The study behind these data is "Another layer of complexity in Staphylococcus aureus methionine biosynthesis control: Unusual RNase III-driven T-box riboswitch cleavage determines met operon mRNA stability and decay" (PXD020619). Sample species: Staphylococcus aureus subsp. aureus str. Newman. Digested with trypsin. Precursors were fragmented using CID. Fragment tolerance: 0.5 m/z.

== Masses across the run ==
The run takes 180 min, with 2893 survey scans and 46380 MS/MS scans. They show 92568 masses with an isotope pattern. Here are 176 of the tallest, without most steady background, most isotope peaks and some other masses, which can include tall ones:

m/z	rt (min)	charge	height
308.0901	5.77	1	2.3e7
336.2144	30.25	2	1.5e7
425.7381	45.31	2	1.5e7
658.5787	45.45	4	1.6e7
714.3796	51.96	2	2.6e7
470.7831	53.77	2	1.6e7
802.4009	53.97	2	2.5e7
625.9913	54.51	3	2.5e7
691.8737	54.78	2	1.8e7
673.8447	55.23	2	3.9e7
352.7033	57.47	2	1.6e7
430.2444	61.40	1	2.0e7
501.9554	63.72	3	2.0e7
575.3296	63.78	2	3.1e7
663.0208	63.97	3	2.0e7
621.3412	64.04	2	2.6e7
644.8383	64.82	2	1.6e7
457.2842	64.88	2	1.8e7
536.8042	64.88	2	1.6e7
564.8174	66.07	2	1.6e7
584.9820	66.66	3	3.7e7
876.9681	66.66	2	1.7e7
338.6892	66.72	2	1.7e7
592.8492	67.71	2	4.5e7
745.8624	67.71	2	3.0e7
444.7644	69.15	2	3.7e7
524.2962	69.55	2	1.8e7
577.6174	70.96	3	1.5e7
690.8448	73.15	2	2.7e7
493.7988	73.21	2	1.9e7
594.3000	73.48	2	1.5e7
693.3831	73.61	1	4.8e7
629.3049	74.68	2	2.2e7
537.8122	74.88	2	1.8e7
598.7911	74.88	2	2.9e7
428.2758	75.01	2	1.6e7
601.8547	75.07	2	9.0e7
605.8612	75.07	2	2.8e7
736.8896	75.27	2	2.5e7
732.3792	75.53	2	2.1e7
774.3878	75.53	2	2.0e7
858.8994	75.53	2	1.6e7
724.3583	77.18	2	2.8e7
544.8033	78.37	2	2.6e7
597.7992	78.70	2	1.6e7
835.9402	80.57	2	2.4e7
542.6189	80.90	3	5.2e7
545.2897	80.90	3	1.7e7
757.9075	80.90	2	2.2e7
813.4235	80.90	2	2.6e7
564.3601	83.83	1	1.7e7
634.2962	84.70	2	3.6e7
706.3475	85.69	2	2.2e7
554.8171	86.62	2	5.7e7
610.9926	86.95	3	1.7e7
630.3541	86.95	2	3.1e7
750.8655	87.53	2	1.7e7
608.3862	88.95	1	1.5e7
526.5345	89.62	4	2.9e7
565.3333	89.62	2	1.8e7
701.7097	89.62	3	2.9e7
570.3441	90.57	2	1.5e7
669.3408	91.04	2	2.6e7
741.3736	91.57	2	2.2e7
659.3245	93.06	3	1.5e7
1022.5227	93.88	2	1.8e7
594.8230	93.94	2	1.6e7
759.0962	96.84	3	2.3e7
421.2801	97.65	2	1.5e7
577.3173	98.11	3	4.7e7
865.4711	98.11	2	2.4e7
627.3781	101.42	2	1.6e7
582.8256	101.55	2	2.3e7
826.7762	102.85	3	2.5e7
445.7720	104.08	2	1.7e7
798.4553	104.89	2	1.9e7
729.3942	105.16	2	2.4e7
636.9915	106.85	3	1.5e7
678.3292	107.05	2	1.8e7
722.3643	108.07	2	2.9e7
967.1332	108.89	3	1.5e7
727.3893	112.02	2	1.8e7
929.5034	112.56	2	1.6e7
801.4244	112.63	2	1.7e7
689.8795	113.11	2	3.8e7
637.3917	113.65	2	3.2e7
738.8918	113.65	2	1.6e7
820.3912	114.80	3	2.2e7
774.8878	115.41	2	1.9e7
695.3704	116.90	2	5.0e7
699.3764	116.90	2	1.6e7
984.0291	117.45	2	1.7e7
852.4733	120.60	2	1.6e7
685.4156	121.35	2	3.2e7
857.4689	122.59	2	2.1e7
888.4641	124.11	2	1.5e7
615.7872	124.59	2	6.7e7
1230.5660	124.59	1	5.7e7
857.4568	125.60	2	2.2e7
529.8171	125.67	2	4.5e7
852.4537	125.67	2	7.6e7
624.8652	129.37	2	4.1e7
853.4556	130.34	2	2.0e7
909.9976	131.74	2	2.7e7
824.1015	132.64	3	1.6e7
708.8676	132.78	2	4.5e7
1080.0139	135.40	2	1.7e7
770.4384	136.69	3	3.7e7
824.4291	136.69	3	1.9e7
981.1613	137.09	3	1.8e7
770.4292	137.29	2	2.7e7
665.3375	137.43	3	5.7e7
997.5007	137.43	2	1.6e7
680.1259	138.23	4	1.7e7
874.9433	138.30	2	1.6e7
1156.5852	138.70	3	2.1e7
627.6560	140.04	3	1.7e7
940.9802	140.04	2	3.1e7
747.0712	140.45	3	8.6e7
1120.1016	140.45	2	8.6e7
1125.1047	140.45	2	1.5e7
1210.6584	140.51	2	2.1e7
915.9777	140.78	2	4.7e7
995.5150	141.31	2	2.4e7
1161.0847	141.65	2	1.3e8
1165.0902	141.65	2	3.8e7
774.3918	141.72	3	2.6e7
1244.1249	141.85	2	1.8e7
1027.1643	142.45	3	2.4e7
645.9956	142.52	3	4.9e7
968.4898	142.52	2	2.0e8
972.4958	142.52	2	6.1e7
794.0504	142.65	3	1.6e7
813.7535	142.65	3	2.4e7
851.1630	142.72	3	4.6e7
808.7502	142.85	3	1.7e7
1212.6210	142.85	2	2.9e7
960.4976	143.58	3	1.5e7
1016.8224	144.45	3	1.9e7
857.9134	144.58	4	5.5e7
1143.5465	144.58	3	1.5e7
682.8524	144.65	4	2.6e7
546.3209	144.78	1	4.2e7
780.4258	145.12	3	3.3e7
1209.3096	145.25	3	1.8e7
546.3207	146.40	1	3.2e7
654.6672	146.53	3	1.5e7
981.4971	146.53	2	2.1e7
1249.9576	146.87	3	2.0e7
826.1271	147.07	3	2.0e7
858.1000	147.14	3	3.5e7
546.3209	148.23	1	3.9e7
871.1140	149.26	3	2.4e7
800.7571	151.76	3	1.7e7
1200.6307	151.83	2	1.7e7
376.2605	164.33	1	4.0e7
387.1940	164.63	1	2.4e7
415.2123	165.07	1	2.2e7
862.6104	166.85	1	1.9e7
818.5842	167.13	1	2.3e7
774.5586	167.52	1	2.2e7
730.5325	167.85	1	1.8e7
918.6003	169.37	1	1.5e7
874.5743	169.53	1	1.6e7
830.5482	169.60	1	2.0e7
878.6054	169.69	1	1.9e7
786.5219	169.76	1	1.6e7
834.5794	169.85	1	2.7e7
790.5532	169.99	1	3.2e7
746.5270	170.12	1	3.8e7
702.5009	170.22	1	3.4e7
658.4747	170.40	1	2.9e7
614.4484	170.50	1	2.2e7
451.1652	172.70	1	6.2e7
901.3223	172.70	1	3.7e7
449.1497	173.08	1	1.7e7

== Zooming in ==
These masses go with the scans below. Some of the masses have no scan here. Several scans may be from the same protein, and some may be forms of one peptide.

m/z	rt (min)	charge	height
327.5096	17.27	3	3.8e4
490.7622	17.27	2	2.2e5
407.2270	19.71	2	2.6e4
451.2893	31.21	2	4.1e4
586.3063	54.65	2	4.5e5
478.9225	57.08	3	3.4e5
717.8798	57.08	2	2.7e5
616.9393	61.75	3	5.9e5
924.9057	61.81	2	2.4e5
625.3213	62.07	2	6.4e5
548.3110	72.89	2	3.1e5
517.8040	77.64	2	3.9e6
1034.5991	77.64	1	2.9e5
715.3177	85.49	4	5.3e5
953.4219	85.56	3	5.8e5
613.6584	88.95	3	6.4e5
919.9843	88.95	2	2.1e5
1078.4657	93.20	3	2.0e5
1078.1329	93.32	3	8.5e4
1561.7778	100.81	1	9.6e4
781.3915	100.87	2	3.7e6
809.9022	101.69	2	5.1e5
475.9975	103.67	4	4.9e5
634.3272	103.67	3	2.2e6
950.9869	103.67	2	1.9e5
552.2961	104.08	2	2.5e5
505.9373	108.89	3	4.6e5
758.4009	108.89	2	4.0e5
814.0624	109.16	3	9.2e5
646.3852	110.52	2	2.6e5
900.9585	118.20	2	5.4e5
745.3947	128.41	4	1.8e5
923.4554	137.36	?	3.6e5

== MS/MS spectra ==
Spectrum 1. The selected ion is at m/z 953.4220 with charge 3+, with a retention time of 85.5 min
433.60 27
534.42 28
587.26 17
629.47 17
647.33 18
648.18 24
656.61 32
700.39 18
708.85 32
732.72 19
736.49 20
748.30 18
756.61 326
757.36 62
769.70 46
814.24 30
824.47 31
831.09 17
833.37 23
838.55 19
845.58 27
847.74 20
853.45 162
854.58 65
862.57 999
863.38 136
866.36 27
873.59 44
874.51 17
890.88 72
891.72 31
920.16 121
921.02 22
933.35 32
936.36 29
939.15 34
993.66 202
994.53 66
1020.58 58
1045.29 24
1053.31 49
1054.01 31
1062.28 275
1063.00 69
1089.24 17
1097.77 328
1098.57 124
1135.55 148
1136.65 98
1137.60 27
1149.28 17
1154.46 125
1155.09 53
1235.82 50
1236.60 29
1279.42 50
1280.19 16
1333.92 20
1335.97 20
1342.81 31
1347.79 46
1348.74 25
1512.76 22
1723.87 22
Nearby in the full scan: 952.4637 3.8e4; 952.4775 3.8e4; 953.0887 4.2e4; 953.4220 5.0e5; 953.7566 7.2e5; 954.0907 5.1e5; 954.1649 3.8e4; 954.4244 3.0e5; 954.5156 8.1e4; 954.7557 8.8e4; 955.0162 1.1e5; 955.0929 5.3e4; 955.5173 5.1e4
Suggested sequence: TSLSYIAHFDPDAENESDENRYER
Confidence: firm
From: Citrate synthase (citZ, A0A0H3K8Z0)
Ions assigned: b5-H2O at 534.42 | b7 at 736.49 | y12++ at 756.61 | y13++ at 814.24 | a8 at 845.58 | y21+++ or y14-H2O++ at 853.45 | y14++ at 862.57 | y6 at 866.36 | b8 at 873.59 | b8 isotope at 874.51 | y15++ or y23+++ at 920.16 | y16++ at 993.66 | b9 at 1020.58 | y17++ at 1062.28 | y18++ at 1097.77 | b10 at 1135.55 | b10 isotope at 1136.65 | y19++ at 1154.46 | y20++ at 1235.82 | y21++ at 1279.42 | y22++ at 1335.97 | b23++ at 1342.81 | b12 at 1347.79 | b12 isotope at 1348.74 | y14 at 1723.87

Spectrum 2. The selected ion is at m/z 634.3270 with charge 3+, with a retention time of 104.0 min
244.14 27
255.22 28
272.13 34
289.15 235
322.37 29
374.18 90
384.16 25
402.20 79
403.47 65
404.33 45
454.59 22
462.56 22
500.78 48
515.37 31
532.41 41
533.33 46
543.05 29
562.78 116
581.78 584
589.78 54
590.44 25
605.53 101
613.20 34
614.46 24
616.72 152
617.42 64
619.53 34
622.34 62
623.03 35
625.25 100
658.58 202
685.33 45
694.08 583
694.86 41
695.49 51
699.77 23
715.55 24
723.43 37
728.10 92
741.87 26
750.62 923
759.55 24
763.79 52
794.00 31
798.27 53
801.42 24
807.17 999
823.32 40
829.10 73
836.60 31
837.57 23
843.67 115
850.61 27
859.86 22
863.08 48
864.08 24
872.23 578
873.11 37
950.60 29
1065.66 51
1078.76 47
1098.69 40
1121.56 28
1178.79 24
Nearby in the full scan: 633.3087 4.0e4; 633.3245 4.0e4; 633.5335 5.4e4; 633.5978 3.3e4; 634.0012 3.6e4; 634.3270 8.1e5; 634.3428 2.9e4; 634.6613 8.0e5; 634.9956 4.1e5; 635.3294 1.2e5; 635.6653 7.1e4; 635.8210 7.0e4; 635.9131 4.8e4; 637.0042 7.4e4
Suggested sequence: SAGWIAHILEQYKDNR
Confidence: firm
From: Citrate synthase (citZ, A0A0H3K8Z0)
Ions assigned: y2 at 289.15 | a4 at 374.18 | b4 at 402.20 | y4 at 532.41 | y8++ at 533.33 | y13+++ at 562.78 | y14+++ at 581.78 | y15+++ at 605.53 | y10++ at 658.58 | y11++ at 694.08 | y5 at 695.49 | b7 at 723.43 | y12++ at 750.62 | b14++ at 807.17 | y6 at 823.32 | b8 at 836.60 | y13++ at 843.67 | y14++ at 872.23 | y8 at 1065.66 | b10 at 1078.76 | y9 at 1178.79

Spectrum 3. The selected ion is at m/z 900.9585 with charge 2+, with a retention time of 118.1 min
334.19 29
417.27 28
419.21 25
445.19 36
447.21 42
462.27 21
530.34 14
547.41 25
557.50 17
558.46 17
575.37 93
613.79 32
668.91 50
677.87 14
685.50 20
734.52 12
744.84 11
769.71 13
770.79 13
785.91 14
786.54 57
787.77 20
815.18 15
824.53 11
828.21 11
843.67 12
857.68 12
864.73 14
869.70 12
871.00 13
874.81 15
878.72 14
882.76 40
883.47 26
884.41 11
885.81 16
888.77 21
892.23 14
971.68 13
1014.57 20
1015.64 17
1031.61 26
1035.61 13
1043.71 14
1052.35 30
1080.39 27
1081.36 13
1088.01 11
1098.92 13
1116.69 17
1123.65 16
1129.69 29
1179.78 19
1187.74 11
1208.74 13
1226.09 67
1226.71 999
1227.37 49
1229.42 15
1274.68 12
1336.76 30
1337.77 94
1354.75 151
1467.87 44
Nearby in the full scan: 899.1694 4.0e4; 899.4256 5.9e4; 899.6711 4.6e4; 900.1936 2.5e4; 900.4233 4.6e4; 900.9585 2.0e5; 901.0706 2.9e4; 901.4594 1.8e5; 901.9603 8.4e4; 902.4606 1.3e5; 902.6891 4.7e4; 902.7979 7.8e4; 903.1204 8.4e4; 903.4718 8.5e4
Suggested sequence: YGIIQPDDITFEYVK
Confidence: firm
From: 3-isopropylmalate dehydratase large subunit (leuC, A6QIQ5)
Ions assigned: b3 at 334.19 | b4 at 447.21 | a5 at 547.41 | b5 at 575.37 | y11-H2O++ at 668.91 | y5 at 685.50 | y6 at 786.54 | y9 at 1129.69 | y10 at 1226.71 | y11-H2O at 1336.76 | y11-NH3 at 1337.77 | y11 at 1354.75 | y12 at 1467.87

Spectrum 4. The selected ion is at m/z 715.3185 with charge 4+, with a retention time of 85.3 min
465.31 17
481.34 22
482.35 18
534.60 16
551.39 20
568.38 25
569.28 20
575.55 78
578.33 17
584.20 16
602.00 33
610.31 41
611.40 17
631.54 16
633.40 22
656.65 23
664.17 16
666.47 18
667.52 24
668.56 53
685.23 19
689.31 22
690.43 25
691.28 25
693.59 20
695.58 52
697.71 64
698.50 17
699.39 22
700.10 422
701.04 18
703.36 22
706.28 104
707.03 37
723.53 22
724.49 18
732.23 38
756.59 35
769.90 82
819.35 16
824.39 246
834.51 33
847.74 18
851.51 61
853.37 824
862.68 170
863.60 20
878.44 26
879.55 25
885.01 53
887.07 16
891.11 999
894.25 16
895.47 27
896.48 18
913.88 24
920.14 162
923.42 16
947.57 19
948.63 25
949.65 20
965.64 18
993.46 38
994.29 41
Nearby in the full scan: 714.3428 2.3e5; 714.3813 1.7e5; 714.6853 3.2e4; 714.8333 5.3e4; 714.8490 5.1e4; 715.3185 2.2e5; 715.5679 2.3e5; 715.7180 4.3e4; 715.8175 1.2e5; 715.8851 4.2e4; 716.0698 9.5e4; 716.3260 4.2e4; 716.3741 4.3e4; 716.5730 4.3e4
Suggested sequence: TSLSYIAHFDPDAENESDENRYER
Confidence: firm
From: Citrate synthase (citZ, A0A0H3K8Z0)
Ions assigned: y19+++ at 769.90 | y20+++ at 824.39 | y21+++ at 853.37 | y14++ at 862.68 | y22+++ at 891.11 | y15++ at 920.14 | y16++ at 993.46

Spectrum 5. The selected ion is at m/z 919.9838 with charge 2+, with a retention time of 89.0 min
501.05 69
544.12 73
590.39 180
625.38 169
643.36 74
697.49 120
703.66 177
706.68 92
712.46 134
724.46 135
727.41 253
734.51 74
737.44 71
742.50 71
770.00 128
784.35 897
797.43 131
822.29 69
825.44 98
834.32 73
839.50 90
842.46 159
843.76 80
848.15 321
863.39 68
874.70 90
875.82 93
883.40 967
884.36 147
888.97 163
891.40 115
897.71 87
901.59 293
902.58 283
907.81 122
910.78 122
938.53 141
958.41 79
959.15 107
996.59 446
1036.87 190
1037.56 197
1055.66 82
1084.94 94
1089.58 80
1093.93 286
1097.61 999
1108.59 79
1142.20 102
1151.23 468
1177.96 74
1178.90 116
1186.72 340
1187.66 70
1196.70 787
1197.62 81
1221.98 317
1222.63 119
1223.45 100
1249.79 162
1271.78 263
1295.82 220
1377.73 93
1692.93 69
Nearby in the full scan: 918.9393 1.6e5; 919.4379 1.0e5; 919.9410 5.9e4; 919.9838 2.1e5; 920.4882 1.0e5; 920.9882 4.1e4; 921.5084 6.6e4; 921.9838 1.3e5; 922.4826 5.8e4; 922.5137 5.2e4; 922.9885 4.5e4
Suggested sequence: GSGVDQVVTIVGHGAESVK
Confidence: firm
From: Bifunctional protein GlmU (glmU, Q99WA4)
Ions assigned: y6 at 590.39 | b7-H2O at 625.38 | b7 at 643.36 | y14++ at 712.46 | b8-H2O at 724.46 | y7 at 727.41 | b8 at 742.50 | y15++ at 770.00 | y8 at 784.35 | b17++ at 797.43 | b9-H2O at 825.44 | y17++ at 848.15 | y9 at 883.40 | y9 isotope at 884.36 | b10-H2O at 938.53 | y10 at 996.59 | b11-H2O at 1037.56 | b11 at 1055.66 | y11 at 1097.61 | y12 at 1196.70 | y12 isotope at 1197.62 | b13 at 1249.79 | y13 at 1295.82 | b15 at 1377.73 | b18 at 1692.93

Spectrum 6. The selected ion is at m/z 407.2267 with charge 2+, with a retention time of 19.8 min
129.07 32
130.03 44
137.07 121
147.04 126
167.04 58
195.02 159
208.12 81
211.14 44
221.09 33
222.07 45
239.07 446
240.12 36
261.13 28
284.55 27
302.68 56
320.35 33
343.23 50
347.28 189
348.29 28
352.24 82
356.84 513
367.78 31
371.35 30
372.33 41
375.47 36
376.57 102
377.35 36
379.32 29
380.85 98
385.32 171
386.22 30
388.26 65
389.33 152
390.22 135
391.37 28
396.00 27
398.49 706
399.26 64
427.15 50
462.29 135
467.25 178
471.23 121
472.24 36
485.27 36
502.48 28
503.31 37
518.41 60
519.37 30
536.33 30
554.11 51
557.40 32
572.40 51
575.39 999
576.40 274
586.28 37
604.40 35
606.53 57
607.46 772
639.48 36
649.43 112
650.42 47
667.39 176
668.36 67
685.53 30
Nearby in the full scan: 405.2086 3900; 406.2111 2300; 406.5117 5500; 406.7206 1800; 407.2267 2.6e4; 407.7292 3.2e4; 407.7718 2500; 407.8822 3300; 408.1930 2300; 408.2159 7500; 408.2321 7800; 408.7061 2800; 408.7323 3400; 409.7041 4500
Suggested sequence: THIDSIK
Confidence: firm
From: Uncharacterized protein (NWMN_1278, A0A0H3K8J2)
Ions assigned: y1 at 147.04 | a2 at 211.14 | b2-H2O at 221.09 | b2 at 239.07 | y3 at 347.28 | b3 at 352.24 | y6++ at 356.84 | precursor-H2O++ at 398.49 | y4 at 462.29 | b4 at 467.25 | b5-H2O at 536.33 | y5-H2O at 557.40 | y5 at 575.39 | y5 isotope at 576.40 | b6-H2O at 649.43 | b6-H2O isotope at 650.42 | b6 at 667.39 | b6 isotope at 668.36

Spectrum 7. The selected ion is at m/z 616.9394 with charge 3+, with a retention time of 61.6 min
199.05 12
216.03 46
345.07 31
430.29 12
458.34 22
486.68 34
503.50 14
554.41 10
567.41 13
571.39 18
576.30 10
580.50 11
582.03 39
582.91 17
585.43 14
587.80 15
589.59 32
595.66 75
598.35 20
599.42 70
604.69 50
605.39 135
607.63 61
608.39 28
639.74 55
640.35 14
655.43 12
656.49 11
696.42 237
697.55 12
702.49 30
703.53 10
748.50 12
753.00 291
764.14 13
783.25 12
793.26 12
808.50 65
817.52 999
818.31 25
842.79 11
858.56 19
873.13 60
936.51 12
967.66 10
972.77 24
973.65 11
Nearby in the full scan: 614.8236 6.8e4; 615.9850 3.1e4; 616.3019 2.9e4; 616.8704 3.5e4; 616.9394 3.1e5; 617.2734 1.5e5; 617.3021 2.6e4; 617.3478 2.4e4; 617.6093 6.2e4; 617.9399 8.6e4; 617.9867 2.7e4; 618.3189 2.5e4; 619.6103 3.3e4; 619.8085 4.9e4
Suggested sequence: SQEILNVEGMSC[Carbamidomethyl]GHC[Carbamidomethyl]K
Confidence: good
From: Copper chaperone CopZ (copZ, A6QK48)
Ions assigned: b2 at 216.03 | b3 at 345.07 | b4 at 458.34 | y11++ at 639.74 | y12++ at 696.42 | y13++ at 753.00 | y14-H2O++ at 808.50 | y14++ at 817.52

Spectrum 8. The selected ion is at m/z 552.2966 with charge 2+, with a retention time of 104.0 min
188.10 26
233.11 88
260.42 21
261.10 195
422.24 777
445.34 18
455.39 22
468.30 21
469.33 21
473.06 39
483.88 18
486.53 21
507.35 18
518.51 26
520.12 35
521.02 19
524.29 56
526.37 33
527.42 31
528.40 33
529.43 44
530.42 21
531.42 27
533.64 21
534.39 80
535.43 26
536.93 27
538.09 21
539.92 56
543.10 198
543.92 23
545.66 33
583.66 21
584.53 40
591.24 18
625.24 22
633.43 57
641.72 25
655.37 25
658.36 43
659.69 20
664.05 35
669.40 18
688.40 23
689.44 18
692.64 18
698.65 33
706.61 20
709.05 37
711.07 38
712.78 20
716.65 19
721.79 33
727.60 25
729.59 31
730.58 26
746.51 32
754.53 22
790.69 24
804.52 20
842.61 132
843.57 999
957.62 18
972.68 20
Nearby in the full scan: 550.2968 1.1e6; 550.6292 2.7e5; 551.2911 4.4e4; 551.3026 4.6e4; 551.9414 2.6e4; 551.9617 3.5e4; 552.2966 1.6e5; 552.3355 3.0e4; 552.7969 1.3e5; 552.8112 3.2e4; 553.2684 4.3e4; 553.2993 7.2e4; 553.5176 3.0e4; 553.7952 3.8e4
Suggested sequence: MEPILEMIK
Confidence: firm
From: Uncharacterized protein (NWMN_1278, A0A0H3K8J2)
Ions assigned: a2 at 233.11 | b2 at 261.10 | y7++ at 422.24 | precursor-H2O++ at 543.10 | y5 at 633.43 | y6 at 746.51 | y7 at 843.57 | y8 at 972.68

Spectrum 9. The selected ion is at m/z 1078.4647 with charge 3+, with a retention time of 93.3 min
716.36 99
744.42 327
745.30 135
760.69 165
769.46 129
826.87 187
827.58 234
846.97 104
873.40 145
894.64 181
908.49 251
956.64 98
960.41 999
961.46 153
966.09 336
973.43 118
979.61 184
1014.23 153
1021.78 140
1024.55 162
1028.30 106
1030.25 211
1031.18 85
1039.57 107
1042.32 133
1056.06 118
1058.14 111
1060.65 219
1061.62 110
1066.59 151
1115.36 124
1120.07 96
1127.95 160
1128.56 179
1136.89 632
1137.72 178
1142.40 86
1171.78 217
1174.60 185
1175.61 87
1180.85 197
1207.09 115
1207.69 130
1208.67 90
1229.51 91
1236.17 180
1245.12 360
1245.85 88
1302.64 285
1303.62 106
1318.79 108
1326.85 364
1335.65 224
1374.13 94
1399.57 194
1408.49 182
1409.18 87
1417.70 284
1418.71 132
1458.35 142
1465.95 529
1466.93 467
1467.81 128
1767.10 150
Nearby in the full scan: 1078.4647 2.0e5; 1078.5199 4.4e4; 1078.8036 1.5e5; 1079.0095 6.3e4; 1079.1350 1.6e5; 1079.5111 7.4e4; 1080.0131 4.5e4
Suggested sequence: YHADKETQYAQMADYDQTISEYYDQR selected as M+1
Confidence: tentative
Could also be: YHADKETQYAQMADYDQ[Deamidated]TISEYYDQR [speculative]; YHADKETQYAQ[Deamidated]MADYDQTISEYYDQR [speculative]
From: NADPH-dependent oxidoreductase (nfrA, Q99WJ6)
Ions assigned, taking the likeliest candidate: y5 or b6 at 744.42 | b13++ at 769.46 | b14++ at 826.87 | y6 at 873.40 | b15++ at 908.49 | y7 at 960.41 | y7 isotope at 961.46 | b16++ at 966.09 | b8 at 973.43 | b17++ at 1030.25 | b19++ at 1136.89 | b20-H2O++ at 1171.78 | y9 at 1174.60 | y9 isotope at 1175.61 | b20++ at 1180.85 | b10 at 1207.69 | b10 isotope at 1208.67 | b21-H2O++ or y20-H2O++ at 1236.17 | y20++ or b21++ at 1245.12 | y10 at 1302.64 | y10 isotope at 1303.62 | b22++ at 1326.85 | b11 at 1335.65 | b23++ at 1408.49 | y11 at 1417.70 | y11 isotope at 1418.71 | b24++ at 1465.95

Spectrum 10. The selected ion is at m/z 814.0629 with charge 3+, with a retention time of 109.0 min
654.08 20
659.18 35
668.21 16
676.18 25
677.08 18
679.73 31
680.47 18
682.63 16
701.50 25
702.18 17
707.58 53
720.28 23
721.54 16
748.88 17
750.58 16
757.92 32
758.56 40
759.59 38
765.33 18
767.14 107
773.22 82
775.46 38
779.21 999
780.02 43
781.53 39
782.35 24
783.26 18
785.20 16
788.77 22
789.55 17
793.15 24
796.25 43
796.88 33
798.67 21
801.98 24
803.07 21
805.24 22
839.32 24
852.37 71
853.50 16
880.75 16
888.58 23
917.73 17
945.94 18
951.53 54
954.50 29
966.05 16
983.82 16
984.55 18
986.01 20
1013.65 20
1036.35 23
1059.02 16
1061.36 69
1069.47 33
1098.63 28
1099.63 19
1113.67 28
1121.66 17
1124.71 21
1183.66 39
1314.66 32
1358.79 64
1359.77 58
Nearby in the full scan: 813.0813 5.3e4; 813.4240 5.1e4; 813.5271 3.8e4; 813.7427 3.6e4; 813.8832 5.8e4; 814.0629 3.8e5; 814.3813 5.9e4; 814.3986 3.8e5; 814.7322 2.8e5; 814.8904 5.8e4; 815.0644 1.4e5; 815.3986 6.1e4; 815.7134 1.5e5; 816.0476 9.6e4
Suggested sequence: none found

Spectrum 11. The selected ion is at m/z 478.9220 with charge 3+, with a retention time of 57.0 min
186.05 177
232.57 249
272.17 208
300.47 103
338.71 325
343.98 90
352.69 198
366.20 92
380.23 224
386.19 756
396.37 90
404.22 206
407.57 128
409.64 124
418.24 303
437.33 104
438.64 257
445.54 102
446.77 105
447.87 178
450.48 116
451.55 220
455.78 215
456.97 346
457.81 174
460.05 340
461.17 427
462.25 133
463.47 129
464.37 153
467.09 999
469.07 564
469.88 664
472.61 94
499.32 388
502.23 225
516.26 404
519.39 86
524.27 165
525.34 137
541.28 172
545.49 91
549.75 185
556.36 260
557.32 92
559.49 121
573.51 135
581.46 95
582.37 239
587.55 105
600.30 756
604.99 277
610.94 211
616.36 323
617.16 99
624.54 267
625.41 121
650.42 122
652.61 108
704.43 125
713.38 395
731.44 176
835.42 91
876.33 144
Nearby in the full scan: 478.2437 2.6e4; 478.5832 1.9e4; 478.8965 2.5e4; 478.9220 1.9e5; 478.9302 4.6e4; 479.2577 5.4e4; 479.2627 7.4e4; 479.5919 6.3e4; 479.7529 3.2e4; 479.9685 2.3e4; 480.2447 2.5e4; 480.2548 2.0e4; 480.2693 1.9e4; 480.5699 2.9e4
Suggested sequence: GKLNQYMTLNPR
Confidence: firm
From: Citrate synthase (citZ, A0A0H3K8Z0)
Ions assigned: b2 at 186.05 | y2 at 272.17 | b6++ at 352.69 | y6++ at 366.20 | y3 at 386.19 | b7++ at 418.24 | y7++ at 447.87 | y11+++ or b8-H2O++ at 460.05 | b8++ at 469.07 | y4 at 499.32 | b9-H2O++ at 516.26 | b5-NH3 at 524.27 | b5 at 541.28 | b10++ or y5-H2O at 582.37 | y5 at 600.30 | b6 at 704.43 | y6 at 731.44 | b7 at 835.42

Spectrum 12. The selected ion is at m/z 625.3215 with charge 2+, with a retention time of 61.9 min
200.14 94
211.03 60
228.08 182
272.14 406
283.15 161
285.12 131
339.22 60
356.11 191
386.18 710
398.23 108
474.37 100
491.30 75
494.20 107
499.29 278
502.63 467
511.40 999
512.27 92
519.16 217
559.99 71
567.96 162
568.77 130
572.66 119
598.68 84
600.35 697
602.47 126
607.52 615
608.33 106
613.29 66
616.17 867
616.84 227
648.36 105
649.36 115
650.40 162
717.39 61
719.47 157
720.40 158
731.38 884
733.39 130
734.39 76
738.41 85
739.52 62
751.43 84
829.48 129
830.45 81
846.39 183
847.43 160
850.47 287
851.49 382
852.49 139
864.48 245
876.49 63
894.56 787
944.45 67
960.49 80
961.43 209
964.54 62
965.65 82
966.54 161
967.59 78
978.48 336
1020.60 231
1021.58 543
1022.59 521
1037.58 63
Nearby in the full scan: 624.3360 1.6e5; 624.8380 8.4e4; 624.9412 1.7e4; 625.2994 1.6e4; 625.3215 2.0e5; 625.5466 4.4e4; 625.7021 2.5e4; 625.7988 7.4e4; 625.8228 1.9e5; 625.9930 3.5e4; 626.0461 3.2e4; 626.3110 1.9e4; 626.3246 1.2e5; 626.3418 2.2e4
Relative to scan 11, this peptide measures about 185.12 Da lighter. Recurring here: scan 11's y2, y3, y4, y5 and y6. Moved by the same mass: scan 11's b5 to 356.11 (b3 here), b6 to 519.16 (b4 here), b7 to 650.40 (b5 here).
Suggested sequence: LNQYMTLNPR
Confidence: firm
From: Citrate synthase (citZ, A0A0H3K8Z0)
Ions assigned: a2 at 200.14 | b2-NH3 at 211.03 | b2 at 228.08 | y2 at 272.14 | b3-NH3 at 339.22 | b3 at 356.11 | y3 at 386.18 | a4 at 491.30 | y4 at 499.29 | b4 at 519.16 | y9-H2O++ at 559.99 | y5 at 600.35 | precursor-H2O++ at 616.17 | b5 at 650.40 | y6 at 731.38 | b6-H2O at 733.39 | b6 at 751.43 | b7-H2O at 846.39 | b7 at 864.48 | y7-H2O at 876.49 | y7 at 894.56 | b8-H2O at 960.49 | b8-NH3 at 961.43 | b8 at 978.48

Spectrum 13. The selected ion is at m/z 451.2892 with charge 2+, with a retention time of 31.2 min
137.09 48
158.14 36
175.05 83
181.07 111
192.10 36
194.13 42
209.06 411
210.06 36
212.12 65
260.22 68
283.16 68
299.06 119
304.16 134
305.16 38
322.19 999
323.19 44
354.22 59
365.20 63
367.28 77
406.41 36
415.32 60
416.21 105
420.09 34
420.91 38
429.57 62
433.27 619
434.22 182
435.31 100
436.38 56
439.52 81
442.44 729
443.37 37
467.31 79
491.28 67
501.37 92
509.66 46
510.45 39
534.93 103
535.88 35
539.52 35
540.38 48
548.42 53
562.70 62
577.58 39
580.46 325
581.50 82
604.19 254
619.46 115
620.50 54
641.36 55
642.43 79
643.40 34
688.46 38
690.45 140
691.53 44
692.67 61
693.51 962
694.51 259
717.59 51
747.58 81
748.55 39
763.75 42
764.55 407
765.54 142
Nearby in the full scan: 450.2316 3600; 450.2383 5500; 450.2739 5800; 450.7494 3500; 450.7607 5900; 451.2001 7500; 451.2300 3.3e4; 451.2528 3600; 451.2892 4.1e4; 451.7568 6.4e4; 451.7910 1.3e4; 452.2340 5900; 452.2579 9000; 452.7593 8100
Suggested sequence: HAIILAAGK[Label:13C(6)15N(2)]
Confidence: firm
From: Bifunctional protein GlmU (glmU, Q99WA4)
Ions assigned: a2 at 181.07 | y2-H2O at 194.13 | b2 at 209.06 | y2 at 212.12 | y3 at 283.16 | b3-H2O at 304.16 | b3 at 322.19 | y4 at 354.22 | b4 at 435.31 | precursor-H2O++ at 442.44 | y5 at 467.31 | b5 at 548.42 | y6 at 580.46 | y6 isotope at 581.50 | b6 at 619.46 | b6 isotope at 620.50 | b7 at 690.45 | b7 isotope at 691.53 | y7 at 693.51 | y7 isotope at 694.51 | b8 at 747.58 | b8 isotope at 748.55 | y8 at 764.55 | y8 isotope at 765.54

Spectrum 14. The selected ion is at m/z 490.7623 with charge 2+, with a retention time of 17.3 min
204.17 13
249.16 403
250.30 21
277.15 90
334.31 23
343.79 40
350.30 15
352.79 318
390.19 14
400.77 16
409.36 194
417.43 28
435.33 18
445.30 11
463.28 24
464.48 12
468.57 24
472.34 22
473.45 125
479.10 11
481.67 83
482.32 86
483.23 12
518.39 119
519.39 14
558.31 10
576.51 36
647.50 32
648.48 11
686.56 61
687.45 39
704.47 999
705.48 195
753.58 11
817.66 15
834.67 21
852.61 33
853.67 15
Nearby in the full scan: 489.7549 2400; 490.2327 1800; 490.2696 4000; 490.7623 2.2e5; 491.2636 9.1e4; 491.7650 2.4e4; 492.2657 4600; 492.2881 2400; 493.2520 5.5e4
Suggested sequence: YIGETNRK
Confidence: firm
From: Citrate synthase (citZ, A0A0H3K8Z0)
Ions assigned: a2 at 249.16 | b2 at 277.15 | b3 at 334.31 | y6-H2O++ at 343.79 | y6++ at 352.79 | y7++ at 409.36 | y3 at 417.43 | b4 at 463.28 | precursor-H2O++ at 481.67 | y4 at 518.39 | y4 isotope at 519.39 | y5 at 647.50 | y5 isotope at 648.48 | y6-H2O at 686.56 | y6 at 704.47 | y6 isotope at 705.48 | b7 at 834.67

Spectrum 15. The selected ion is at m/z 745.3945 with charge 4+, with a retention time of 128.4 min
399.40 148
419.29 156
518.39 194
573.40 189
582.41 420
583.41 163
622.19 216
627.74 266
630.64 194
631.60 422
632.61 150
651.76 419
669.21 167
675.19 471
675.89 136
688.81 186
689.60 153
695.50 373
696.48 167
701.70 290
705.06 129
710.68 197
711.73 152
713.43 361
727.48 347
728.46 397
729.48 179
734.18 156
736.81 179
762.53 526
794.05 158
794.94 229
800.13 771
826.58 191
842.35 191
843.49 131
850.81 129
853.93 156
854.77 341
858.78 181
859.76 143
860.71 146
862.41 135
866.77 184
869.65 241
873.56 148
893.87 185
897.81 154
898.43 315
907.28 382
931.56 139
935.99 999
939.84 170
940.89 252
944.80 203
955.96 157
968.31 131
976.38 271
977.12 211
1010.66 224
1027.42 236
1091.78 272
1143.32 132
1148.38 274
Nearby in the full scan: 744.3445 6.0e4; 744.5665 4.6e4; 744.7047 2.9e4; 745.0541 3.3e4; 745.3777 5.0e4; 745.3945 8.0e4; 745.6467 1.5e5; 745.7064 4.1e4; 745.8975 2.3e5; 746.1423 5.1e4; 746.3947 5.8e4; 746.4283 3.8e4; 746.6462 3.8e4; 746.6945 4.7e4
Suggested sequence: VRQDKEPLKPNPDLSYAANFLYMLR
Confidence: tentative
Could also be: VRQDKEPIKPNPDLSYAANFLYMLR [tentative]
From: Citrate synthase (citZ, A0A0H3K8Z0)
Ions assigned, taking the likeliest candidate: y3 at 419.29 | y4 at 582.41 | y4 isotope at 583.41 | y10++ at 631.60 | b17+++ at 651.76 | b18+++ or y11++ at 675.19 | y5 at 695.50 | y5 isotope at 696.48 | b19+++ at 713.43 | b20+++ at 762.53 | b21+++ at 800.13 | y6 at 842.35 | y6 isotope at 843.49

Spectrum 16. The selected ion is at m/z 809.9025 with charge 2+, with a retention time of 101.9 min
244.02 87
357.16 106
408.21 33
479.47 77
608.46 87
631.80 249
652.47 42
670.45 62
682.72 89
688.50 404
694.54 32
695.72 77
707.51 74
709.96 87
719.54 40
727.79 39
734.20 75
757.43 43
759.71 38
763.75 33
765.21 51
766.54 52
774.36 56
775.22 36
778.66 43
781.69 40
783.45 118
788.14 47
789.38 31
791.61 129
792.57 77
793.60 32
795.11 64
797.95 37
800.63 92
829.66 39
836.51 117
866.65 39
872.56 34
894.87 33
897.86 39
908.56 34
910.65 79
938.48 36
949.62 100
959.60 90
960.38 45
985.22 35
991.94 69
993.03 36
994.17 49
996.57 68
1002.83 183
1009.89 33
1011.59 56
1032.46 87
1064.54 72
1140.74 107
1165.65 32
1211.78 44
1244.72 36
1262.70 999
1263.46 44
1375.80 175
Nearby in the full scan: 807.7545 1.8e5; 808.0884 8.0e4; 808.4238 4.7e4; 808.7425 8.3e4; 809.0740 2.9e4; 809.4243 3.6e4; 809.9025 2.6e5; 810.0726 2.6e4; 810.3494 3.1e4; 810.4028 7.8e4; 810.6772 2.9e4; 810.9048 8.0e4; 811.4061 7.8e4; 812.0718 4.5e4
Suggested sequence: [Carbamidomethyl]-GELPTDIEVEAFNK
Confidence: tentative
Could also be: GE[Carbamidomethyl]LPTDIEVEAFNK [speculative]
From: Citrate synthase (citZ, A0A0H3K8Z0), if the peptide is right
Ions assigned, taking the likeliest candidate: b2 at 244.02 | b3 at 357.16 | y3 at 408.21 | y4 at 479.47 | y5 at 608.46 | y11++ at 631.80 | b6-H2O at 652.47 | b6 at 670.45 | y12++ at 688.50 | y6 at 707.51 | b7 at 783.45 | precursor-H2O++ at 800.63 | y7 at 836.51 | y8 at 949.62 | b9 at 1011.59 | y9 at 1064.54 | b10 at 1140.74 | y10 at 1165.65 | b11 at 1211.78 | y11-H2O at 1244.72 | y11 at 1262.70 | y12 at 1375.80

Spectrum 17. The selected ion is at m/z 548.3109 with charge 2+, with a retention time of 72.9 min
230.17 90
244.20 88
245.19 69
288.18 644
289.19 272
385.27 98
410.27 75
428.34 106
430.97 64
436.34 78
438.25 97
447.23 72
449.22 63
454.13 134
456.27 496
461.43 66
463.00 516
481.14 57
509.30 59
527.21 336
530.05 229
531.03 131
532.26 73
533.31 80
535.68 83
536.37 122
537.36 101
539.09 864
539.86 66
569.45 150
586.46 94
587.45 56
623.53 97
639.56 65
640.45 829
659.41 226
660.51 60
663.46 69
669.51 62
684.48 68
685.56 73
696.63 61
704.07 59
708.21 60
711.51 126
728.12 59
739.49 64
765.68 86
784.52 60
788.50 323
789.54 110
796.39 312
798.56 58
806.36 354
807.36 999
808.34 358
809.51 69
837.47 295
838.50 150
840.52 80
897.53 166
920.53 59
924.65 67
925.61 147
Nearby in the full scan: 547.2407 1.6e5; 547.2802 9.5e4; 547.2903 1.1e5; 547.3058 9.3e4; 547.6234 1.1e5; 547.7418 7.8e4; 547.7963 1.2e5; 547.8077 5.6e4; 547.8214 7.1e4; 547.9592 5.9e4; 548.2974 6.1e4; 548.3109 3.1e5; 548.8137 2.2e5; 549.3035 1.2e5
Suggested sequence: GLEGVIAAETK[Label:13C(6)15N(2)]
Confidence: firm
From: Citrate synthase (citZ, A0A0H3K8Z0)
Ions assigned: y3 at 385.27 | a5 at 428.34 | b5-H2O at 438.25 | b5 or y4 at 456.27 | y5-H2O at 509.30 | y5 at 527.21 | precursor-H2O++ at 539.09 | b6 at 569.45 | y6 at 640.45 | b8 at 711.51 | y7 at 739.49 | y8 at 796.39 | b9 at 840.52 | y9 at 925.61

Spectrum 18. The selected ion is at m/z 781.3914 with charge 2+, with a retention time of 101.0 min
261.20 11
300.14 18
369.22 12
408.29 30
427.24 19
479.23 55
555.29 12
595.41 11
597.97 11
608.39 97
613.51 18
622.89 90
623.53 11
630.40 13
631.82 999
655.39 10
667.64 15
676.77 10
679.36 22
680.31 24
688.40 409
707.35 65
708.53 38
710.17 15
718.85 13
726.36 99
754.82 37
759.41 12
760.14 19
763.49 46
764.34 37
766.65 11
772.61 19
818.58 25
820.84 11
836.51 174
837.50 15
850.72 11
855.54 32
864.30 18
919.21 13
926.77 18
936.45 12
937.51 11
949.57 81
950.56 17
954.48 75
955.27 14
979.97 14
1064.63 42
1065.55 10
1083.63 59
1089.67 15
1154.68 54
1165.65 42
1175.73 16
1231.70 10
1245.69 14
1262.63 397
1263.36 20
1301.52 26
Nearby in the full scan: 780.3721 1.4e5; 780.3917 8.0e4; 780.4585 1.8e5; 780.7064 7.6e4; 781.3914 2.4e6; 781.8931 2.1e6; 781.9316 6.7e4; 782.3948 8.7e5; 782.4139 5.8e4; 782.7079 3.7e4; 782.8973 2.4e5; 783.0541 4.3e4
Suggested sequence: GELPTDIEVEAFNK
Confidence: firm
From: Citrate synthase (citZ, A0A0H3K8Z0)
Ions assigned: y3 at 408.29 | y4 at 479.23 | y5 at 608.39 | y11-H2O++ at 622.89 | y11++ at 631.82 | y12-H2O++ at 679.36 | y12++ at 688.40 | y6 at 707.35 | b7 at 726.36 | y7-H2O at 818.58 | y7 at 836.51 | b8 at 855.54 | y8 at 949.57 | y8 isotope at 950.56 | b9 at 954.48 | y9 at 1064.63 | b10 at 1083.63 | b11 at 1154.68 | y10 at 1165.65 | y11 at 1262.63 | b12 at 1301.52

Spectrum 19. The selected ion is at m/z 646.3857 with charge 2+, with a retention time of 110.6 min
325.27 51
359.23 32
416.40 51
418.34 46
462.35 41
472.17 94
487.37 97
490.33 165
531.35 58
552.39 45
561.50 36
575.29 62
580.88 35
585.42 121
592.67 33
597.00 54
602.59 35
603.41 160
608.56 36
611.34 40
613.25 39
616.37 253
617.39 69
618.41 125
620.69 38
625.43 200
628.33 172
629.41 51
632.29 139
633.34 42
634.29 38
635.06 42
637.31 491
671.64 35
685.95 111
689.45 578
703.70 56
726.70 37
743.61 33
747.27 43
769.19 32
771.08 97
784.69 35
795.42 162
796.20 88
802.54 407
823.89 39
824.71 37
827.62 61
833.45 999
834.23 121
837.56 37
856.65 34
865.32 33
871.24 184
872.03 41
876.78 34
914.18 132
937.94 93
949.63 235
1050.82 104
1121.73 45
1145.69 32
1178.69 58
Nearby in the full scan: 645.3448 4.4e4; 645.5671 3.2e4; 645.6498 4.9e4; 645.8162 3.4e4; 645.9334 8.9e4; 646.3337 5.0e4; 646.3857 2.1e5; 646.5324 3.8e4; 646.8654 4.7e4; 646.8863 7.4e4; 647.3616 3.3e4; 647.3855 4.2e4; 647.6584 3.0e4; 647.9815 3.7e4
Suggested sequence: IGATFIGTLTGLK
Confidence: tentative
Could also be: LGATFIGTLTGLK [tentative]
From: Haloacid dehalogenase-like hydrolase (NWMN_1618, A0A0H3K918)
Ions assigned, taking the likeliest candidate: b4-H2O at 325.27 | y4 at 418.34 | a5 at 462.35 | b5-H2O at 472.17 | b5 at 490.33 | y5 at 531.35 | y11++ at 561.50 | b6-H2O at 585.42 | b6 at 603.41 | precursor-H2O++ at 637.31 | y7 at 689.45 | y8 at 802.54 | y9 at 949.63 | y10 at 1050.82 | y11 at 1121.73 | b12 at 1145.69 | y12 at 1178.69

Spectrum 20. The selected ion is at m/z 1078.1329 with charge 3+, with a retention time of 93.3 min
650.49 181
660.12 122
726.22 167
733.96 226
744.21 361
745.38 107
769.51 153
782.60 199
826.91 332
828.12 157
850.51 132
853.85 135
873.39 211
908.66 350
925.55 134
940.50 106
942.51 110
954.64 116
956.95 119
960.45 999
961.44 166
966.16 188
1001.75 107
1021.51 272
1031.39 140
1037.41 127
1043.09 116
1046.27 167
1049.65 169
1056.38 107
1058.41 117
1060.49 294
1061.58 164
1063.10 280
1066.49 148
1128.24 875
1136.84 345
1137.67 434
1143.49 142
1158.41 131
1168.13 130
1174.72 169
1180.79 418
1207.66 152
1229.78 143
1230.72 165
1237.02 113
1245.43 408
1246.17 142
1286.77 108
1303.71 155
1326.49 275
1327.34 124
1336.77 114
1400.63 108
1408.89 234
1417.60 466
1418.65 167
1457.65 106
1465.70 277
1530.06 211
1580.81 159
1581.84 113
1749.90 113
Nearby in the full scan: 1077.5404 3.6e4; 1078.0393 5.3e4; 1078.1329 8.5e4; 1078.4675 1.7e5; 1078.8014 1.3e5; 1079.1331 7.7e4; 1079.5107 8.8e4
Suggested sequence: YHADKETQYAQMADYDQTISEYYDQR
Confidence: firm
From: NADPH-dependent oxidoreductase (nfrA, Q99WJ6)
Ions assigned: b12++ at 733.96 | y5 or b6 at 744.21 | b13++ at 769.51 | b14++ at 826.91 | y6 at 873.39 | b15++ at 908.66 | y7-H2O at 942.51 | y23+++ at 954.64 | b16-H2O++ at 956.95 | y7 at 960.45 | y7 isotope at 961.44 | b16++ at 966.16 | y8-NH3 at 1056.38 | b19-H2O++ at 1128.24 | b19++ at 1136.84 | y9 at 1174.72 | b20++ at 1180.79 | b10 at 1207.66 | y20++ or b21++ at 1245.43 | b22++ at 1326.49 | y11-NH3 at 1400.63 | y11 at 1417.60 | y11 isotope at 1418.65 | b24++ at 1465.70 | b25++ at 1530.06 | y12 at 1580.81 | y12 isotope at 1581.84

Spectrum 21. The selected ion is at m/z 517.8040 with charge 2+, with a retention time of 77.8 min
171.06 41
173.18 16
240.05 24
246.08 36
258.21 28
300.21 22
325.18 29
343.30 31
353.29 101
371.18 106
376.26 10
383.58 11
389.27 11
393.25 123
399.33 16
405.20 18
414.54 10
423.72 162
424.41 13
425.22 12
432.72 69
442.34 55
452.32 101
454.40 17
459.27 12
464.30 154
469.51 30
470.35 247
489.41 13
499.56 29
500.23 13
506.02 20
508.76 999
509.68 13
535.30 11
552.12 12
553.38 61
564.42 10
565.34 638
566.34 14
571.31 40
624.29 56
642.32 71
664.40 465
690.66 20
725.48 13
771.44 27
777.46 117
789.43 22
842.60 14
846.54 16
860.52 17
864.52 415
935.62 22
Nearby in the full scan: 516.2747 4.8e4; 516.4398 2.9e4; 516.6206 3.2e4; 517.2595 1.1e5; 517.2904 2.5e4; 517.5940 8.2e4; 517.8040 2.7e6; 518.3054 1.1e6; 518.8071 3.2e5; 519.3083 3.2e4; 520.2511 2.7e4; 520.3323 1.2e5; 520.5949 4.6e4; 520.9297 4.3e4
Suggested sequence: VASLVTAFAR
Confidence: firm
From: Citrate synthase (citZ, A0A0H3K8Z0)
Ions assigned: b2 at 171.06 | b3-H2O at 240.05 | y2 at 246.08 | b3 at 258.21 | a4 at 343.30 | b4-H2O at 353.29 | b4 at 371.18 | y3 at 393.25 | y8-H2O++ at 423.72 | y8++ at 432.72 | a5 at 442.34 | b5-H2O at 452.32 | y4 at 464.30 | b5 at 470.35 | precursor-H2O++ at 508.76 | b6-H2O at 553.38 | y5 at 565.34 | y5 isotope at 566.34 | b6 at 571.31 | b7-H2O at 624.29 | b7 at 642.32 | y6 at 664.40 | b8-H2O at 771.44 | y7 at 777.46 | b8 at 789.43 | b9 at 860.52 | y8 at 864.52 | y9 at 935.62

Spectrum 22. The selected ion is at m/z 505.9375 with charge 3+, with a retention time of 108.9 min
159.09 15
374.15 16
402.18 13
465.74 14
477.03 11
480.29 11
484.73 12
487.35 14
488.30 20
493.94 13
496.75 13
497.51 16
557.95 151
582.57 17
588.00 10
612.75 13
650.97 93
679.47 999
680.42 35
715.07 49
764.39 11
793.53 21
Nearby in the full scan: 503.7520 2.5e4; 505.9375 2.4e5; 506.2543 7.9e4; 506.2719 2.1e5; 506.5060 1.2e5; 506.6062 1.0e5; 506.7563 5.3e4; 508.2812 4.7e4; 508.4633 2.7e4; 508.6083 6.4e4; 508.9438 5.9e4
Against scan 2, this peptide measures about 385.17 Da lighter. Moved by the same mass, divided by the ion's charge: that scan's y9 to 793.53 (y6 here), y12++ to 557.95 (y9++ here), y13++ to 650.97 (y10++ here), y14++ to 679.47 (y11++ here).
Suggested sequence: SAGWIAHILEQYK
Confidence: firm
From: Citrate synthase (citZ, A0A0H3K8Z0)
Ions assigned: y9++ at 557.95 | y10++ at 650.97 | y11++ at 679.47 | y12++ at 715.07 | y6 at 793.53

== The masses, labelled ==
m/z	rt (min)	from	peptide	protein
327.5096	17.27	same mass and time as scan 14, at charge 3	YIGETNRK	citZ
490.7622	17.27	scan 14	YIGETNRK	citZ
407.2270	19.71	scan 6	THIDSIK	Uncharacterized protein (A0A0H3K8J2)
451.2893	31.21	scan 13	HAIILAAGK[Label:13C(6)15N(2)]	glmU
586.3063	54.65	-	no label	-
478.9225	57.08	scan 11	GKLNQYMTLNPR	citZ
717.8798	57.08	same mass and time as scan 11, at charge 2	GKLNQYMTLNPR	citZ
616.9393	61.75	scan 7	SQEILNVEGMSC[Carbamidomethyl]GHC[Carbamidomethyl]K	copZ
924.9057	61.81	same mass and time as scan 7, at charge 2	SQEILNVEGMSC[Carbamidomethyl]GHC[Carbamidomethyl]K	copZ
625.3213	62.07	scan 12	LNQYMTLNPR	citZ
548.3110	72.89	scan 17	GLEGVIAAETK[Label:13C(6)15N(2)]	citZ
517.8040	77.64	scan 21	VASLVTAFAR	citZ
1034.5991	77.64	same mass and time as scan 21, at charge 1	VASLVTAFAR	citZ
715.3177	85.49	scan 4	TSLSYIAHFDPDAENESDENRYER	citZ
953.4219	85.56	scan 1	TSLSYIAHFDPDAENESDENRYER	citZ
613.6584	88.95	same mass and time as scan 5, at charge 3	GSGVDQVVTIVGHGAESVK	glmU
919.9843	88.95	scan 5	GSGVDQVVTIVGHGAESVK	glmU
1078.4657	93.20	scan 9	YHADKETQYAQMADYDQTISEYYDQR selected as M+1 (modification uncertain)	nfrA
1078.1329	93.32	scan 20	YHADKETQYAQMADYDQTISEYYDQR	nfrA
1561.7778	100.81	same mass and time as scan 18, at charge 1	GELPTDIEVEAFNK	citZ
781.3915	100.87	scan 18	GELPTDIEVEAFNK	citZ
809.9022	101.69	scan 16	[Carbamidomethyl]-GELPTDIEVEAFNK (uncertain)	citZ, if the peptide is right
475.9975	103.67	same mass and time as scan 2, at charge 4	SAGWIAHILEQYKDNR	citZ
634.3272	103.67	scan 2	SAGWIAHILEQYKDNR	citZ
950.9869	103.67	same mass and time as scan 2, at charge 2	SAGWIAHILEQYKDNR	citZ
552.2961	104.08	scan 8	MEPILEMIK	Uncharacterized protein (A0A0H3K8J2)
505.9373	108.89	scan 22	SAGWIAHILEQYK	citZ
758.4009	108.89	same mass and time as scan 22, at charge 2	SAGWIAHILEQYK	citZ
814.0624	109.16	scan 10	no label	-
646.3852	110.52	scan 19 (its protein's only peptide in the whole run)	IGATFIGTLTGLK (I or L uncertain)	Haloacid dehalogenase-like hydrolase (A0A0H3K918) (rests on one peptide)
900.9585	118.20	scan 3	YGIIQPDDITFEYVK	leuC
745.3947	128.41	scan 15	VRQDKEPLKPNPDLSYAANFLYMLR (I or L uncertain)	citZ
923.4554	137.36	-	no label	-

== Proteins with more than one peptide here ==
- Scans 1, 2, 4, 11, 12, 14, 15, 17, 18, 21 and 22: 10 peptides of Citrate synthase (citZ, A0A0H3K8Z0). These scans cover residues 7-17, 65-76, 97-120, 128-176, 335-350 and 358-365 of its 373 residues. Scan 16 may belong here too.
- Scans 5 and 13: 2 peptides of Bifunctional protein GlmU (glmU, Q99WA4). These scans cover residues 4-12 and 42-60 of its 450 residues.
- Scans 6 and 8: 2 peptides of Uncharacterized protein (NWMN_1278, A0A0H3K8J2). These scans cover residues 1-9 and 322-328 of its 343 residues.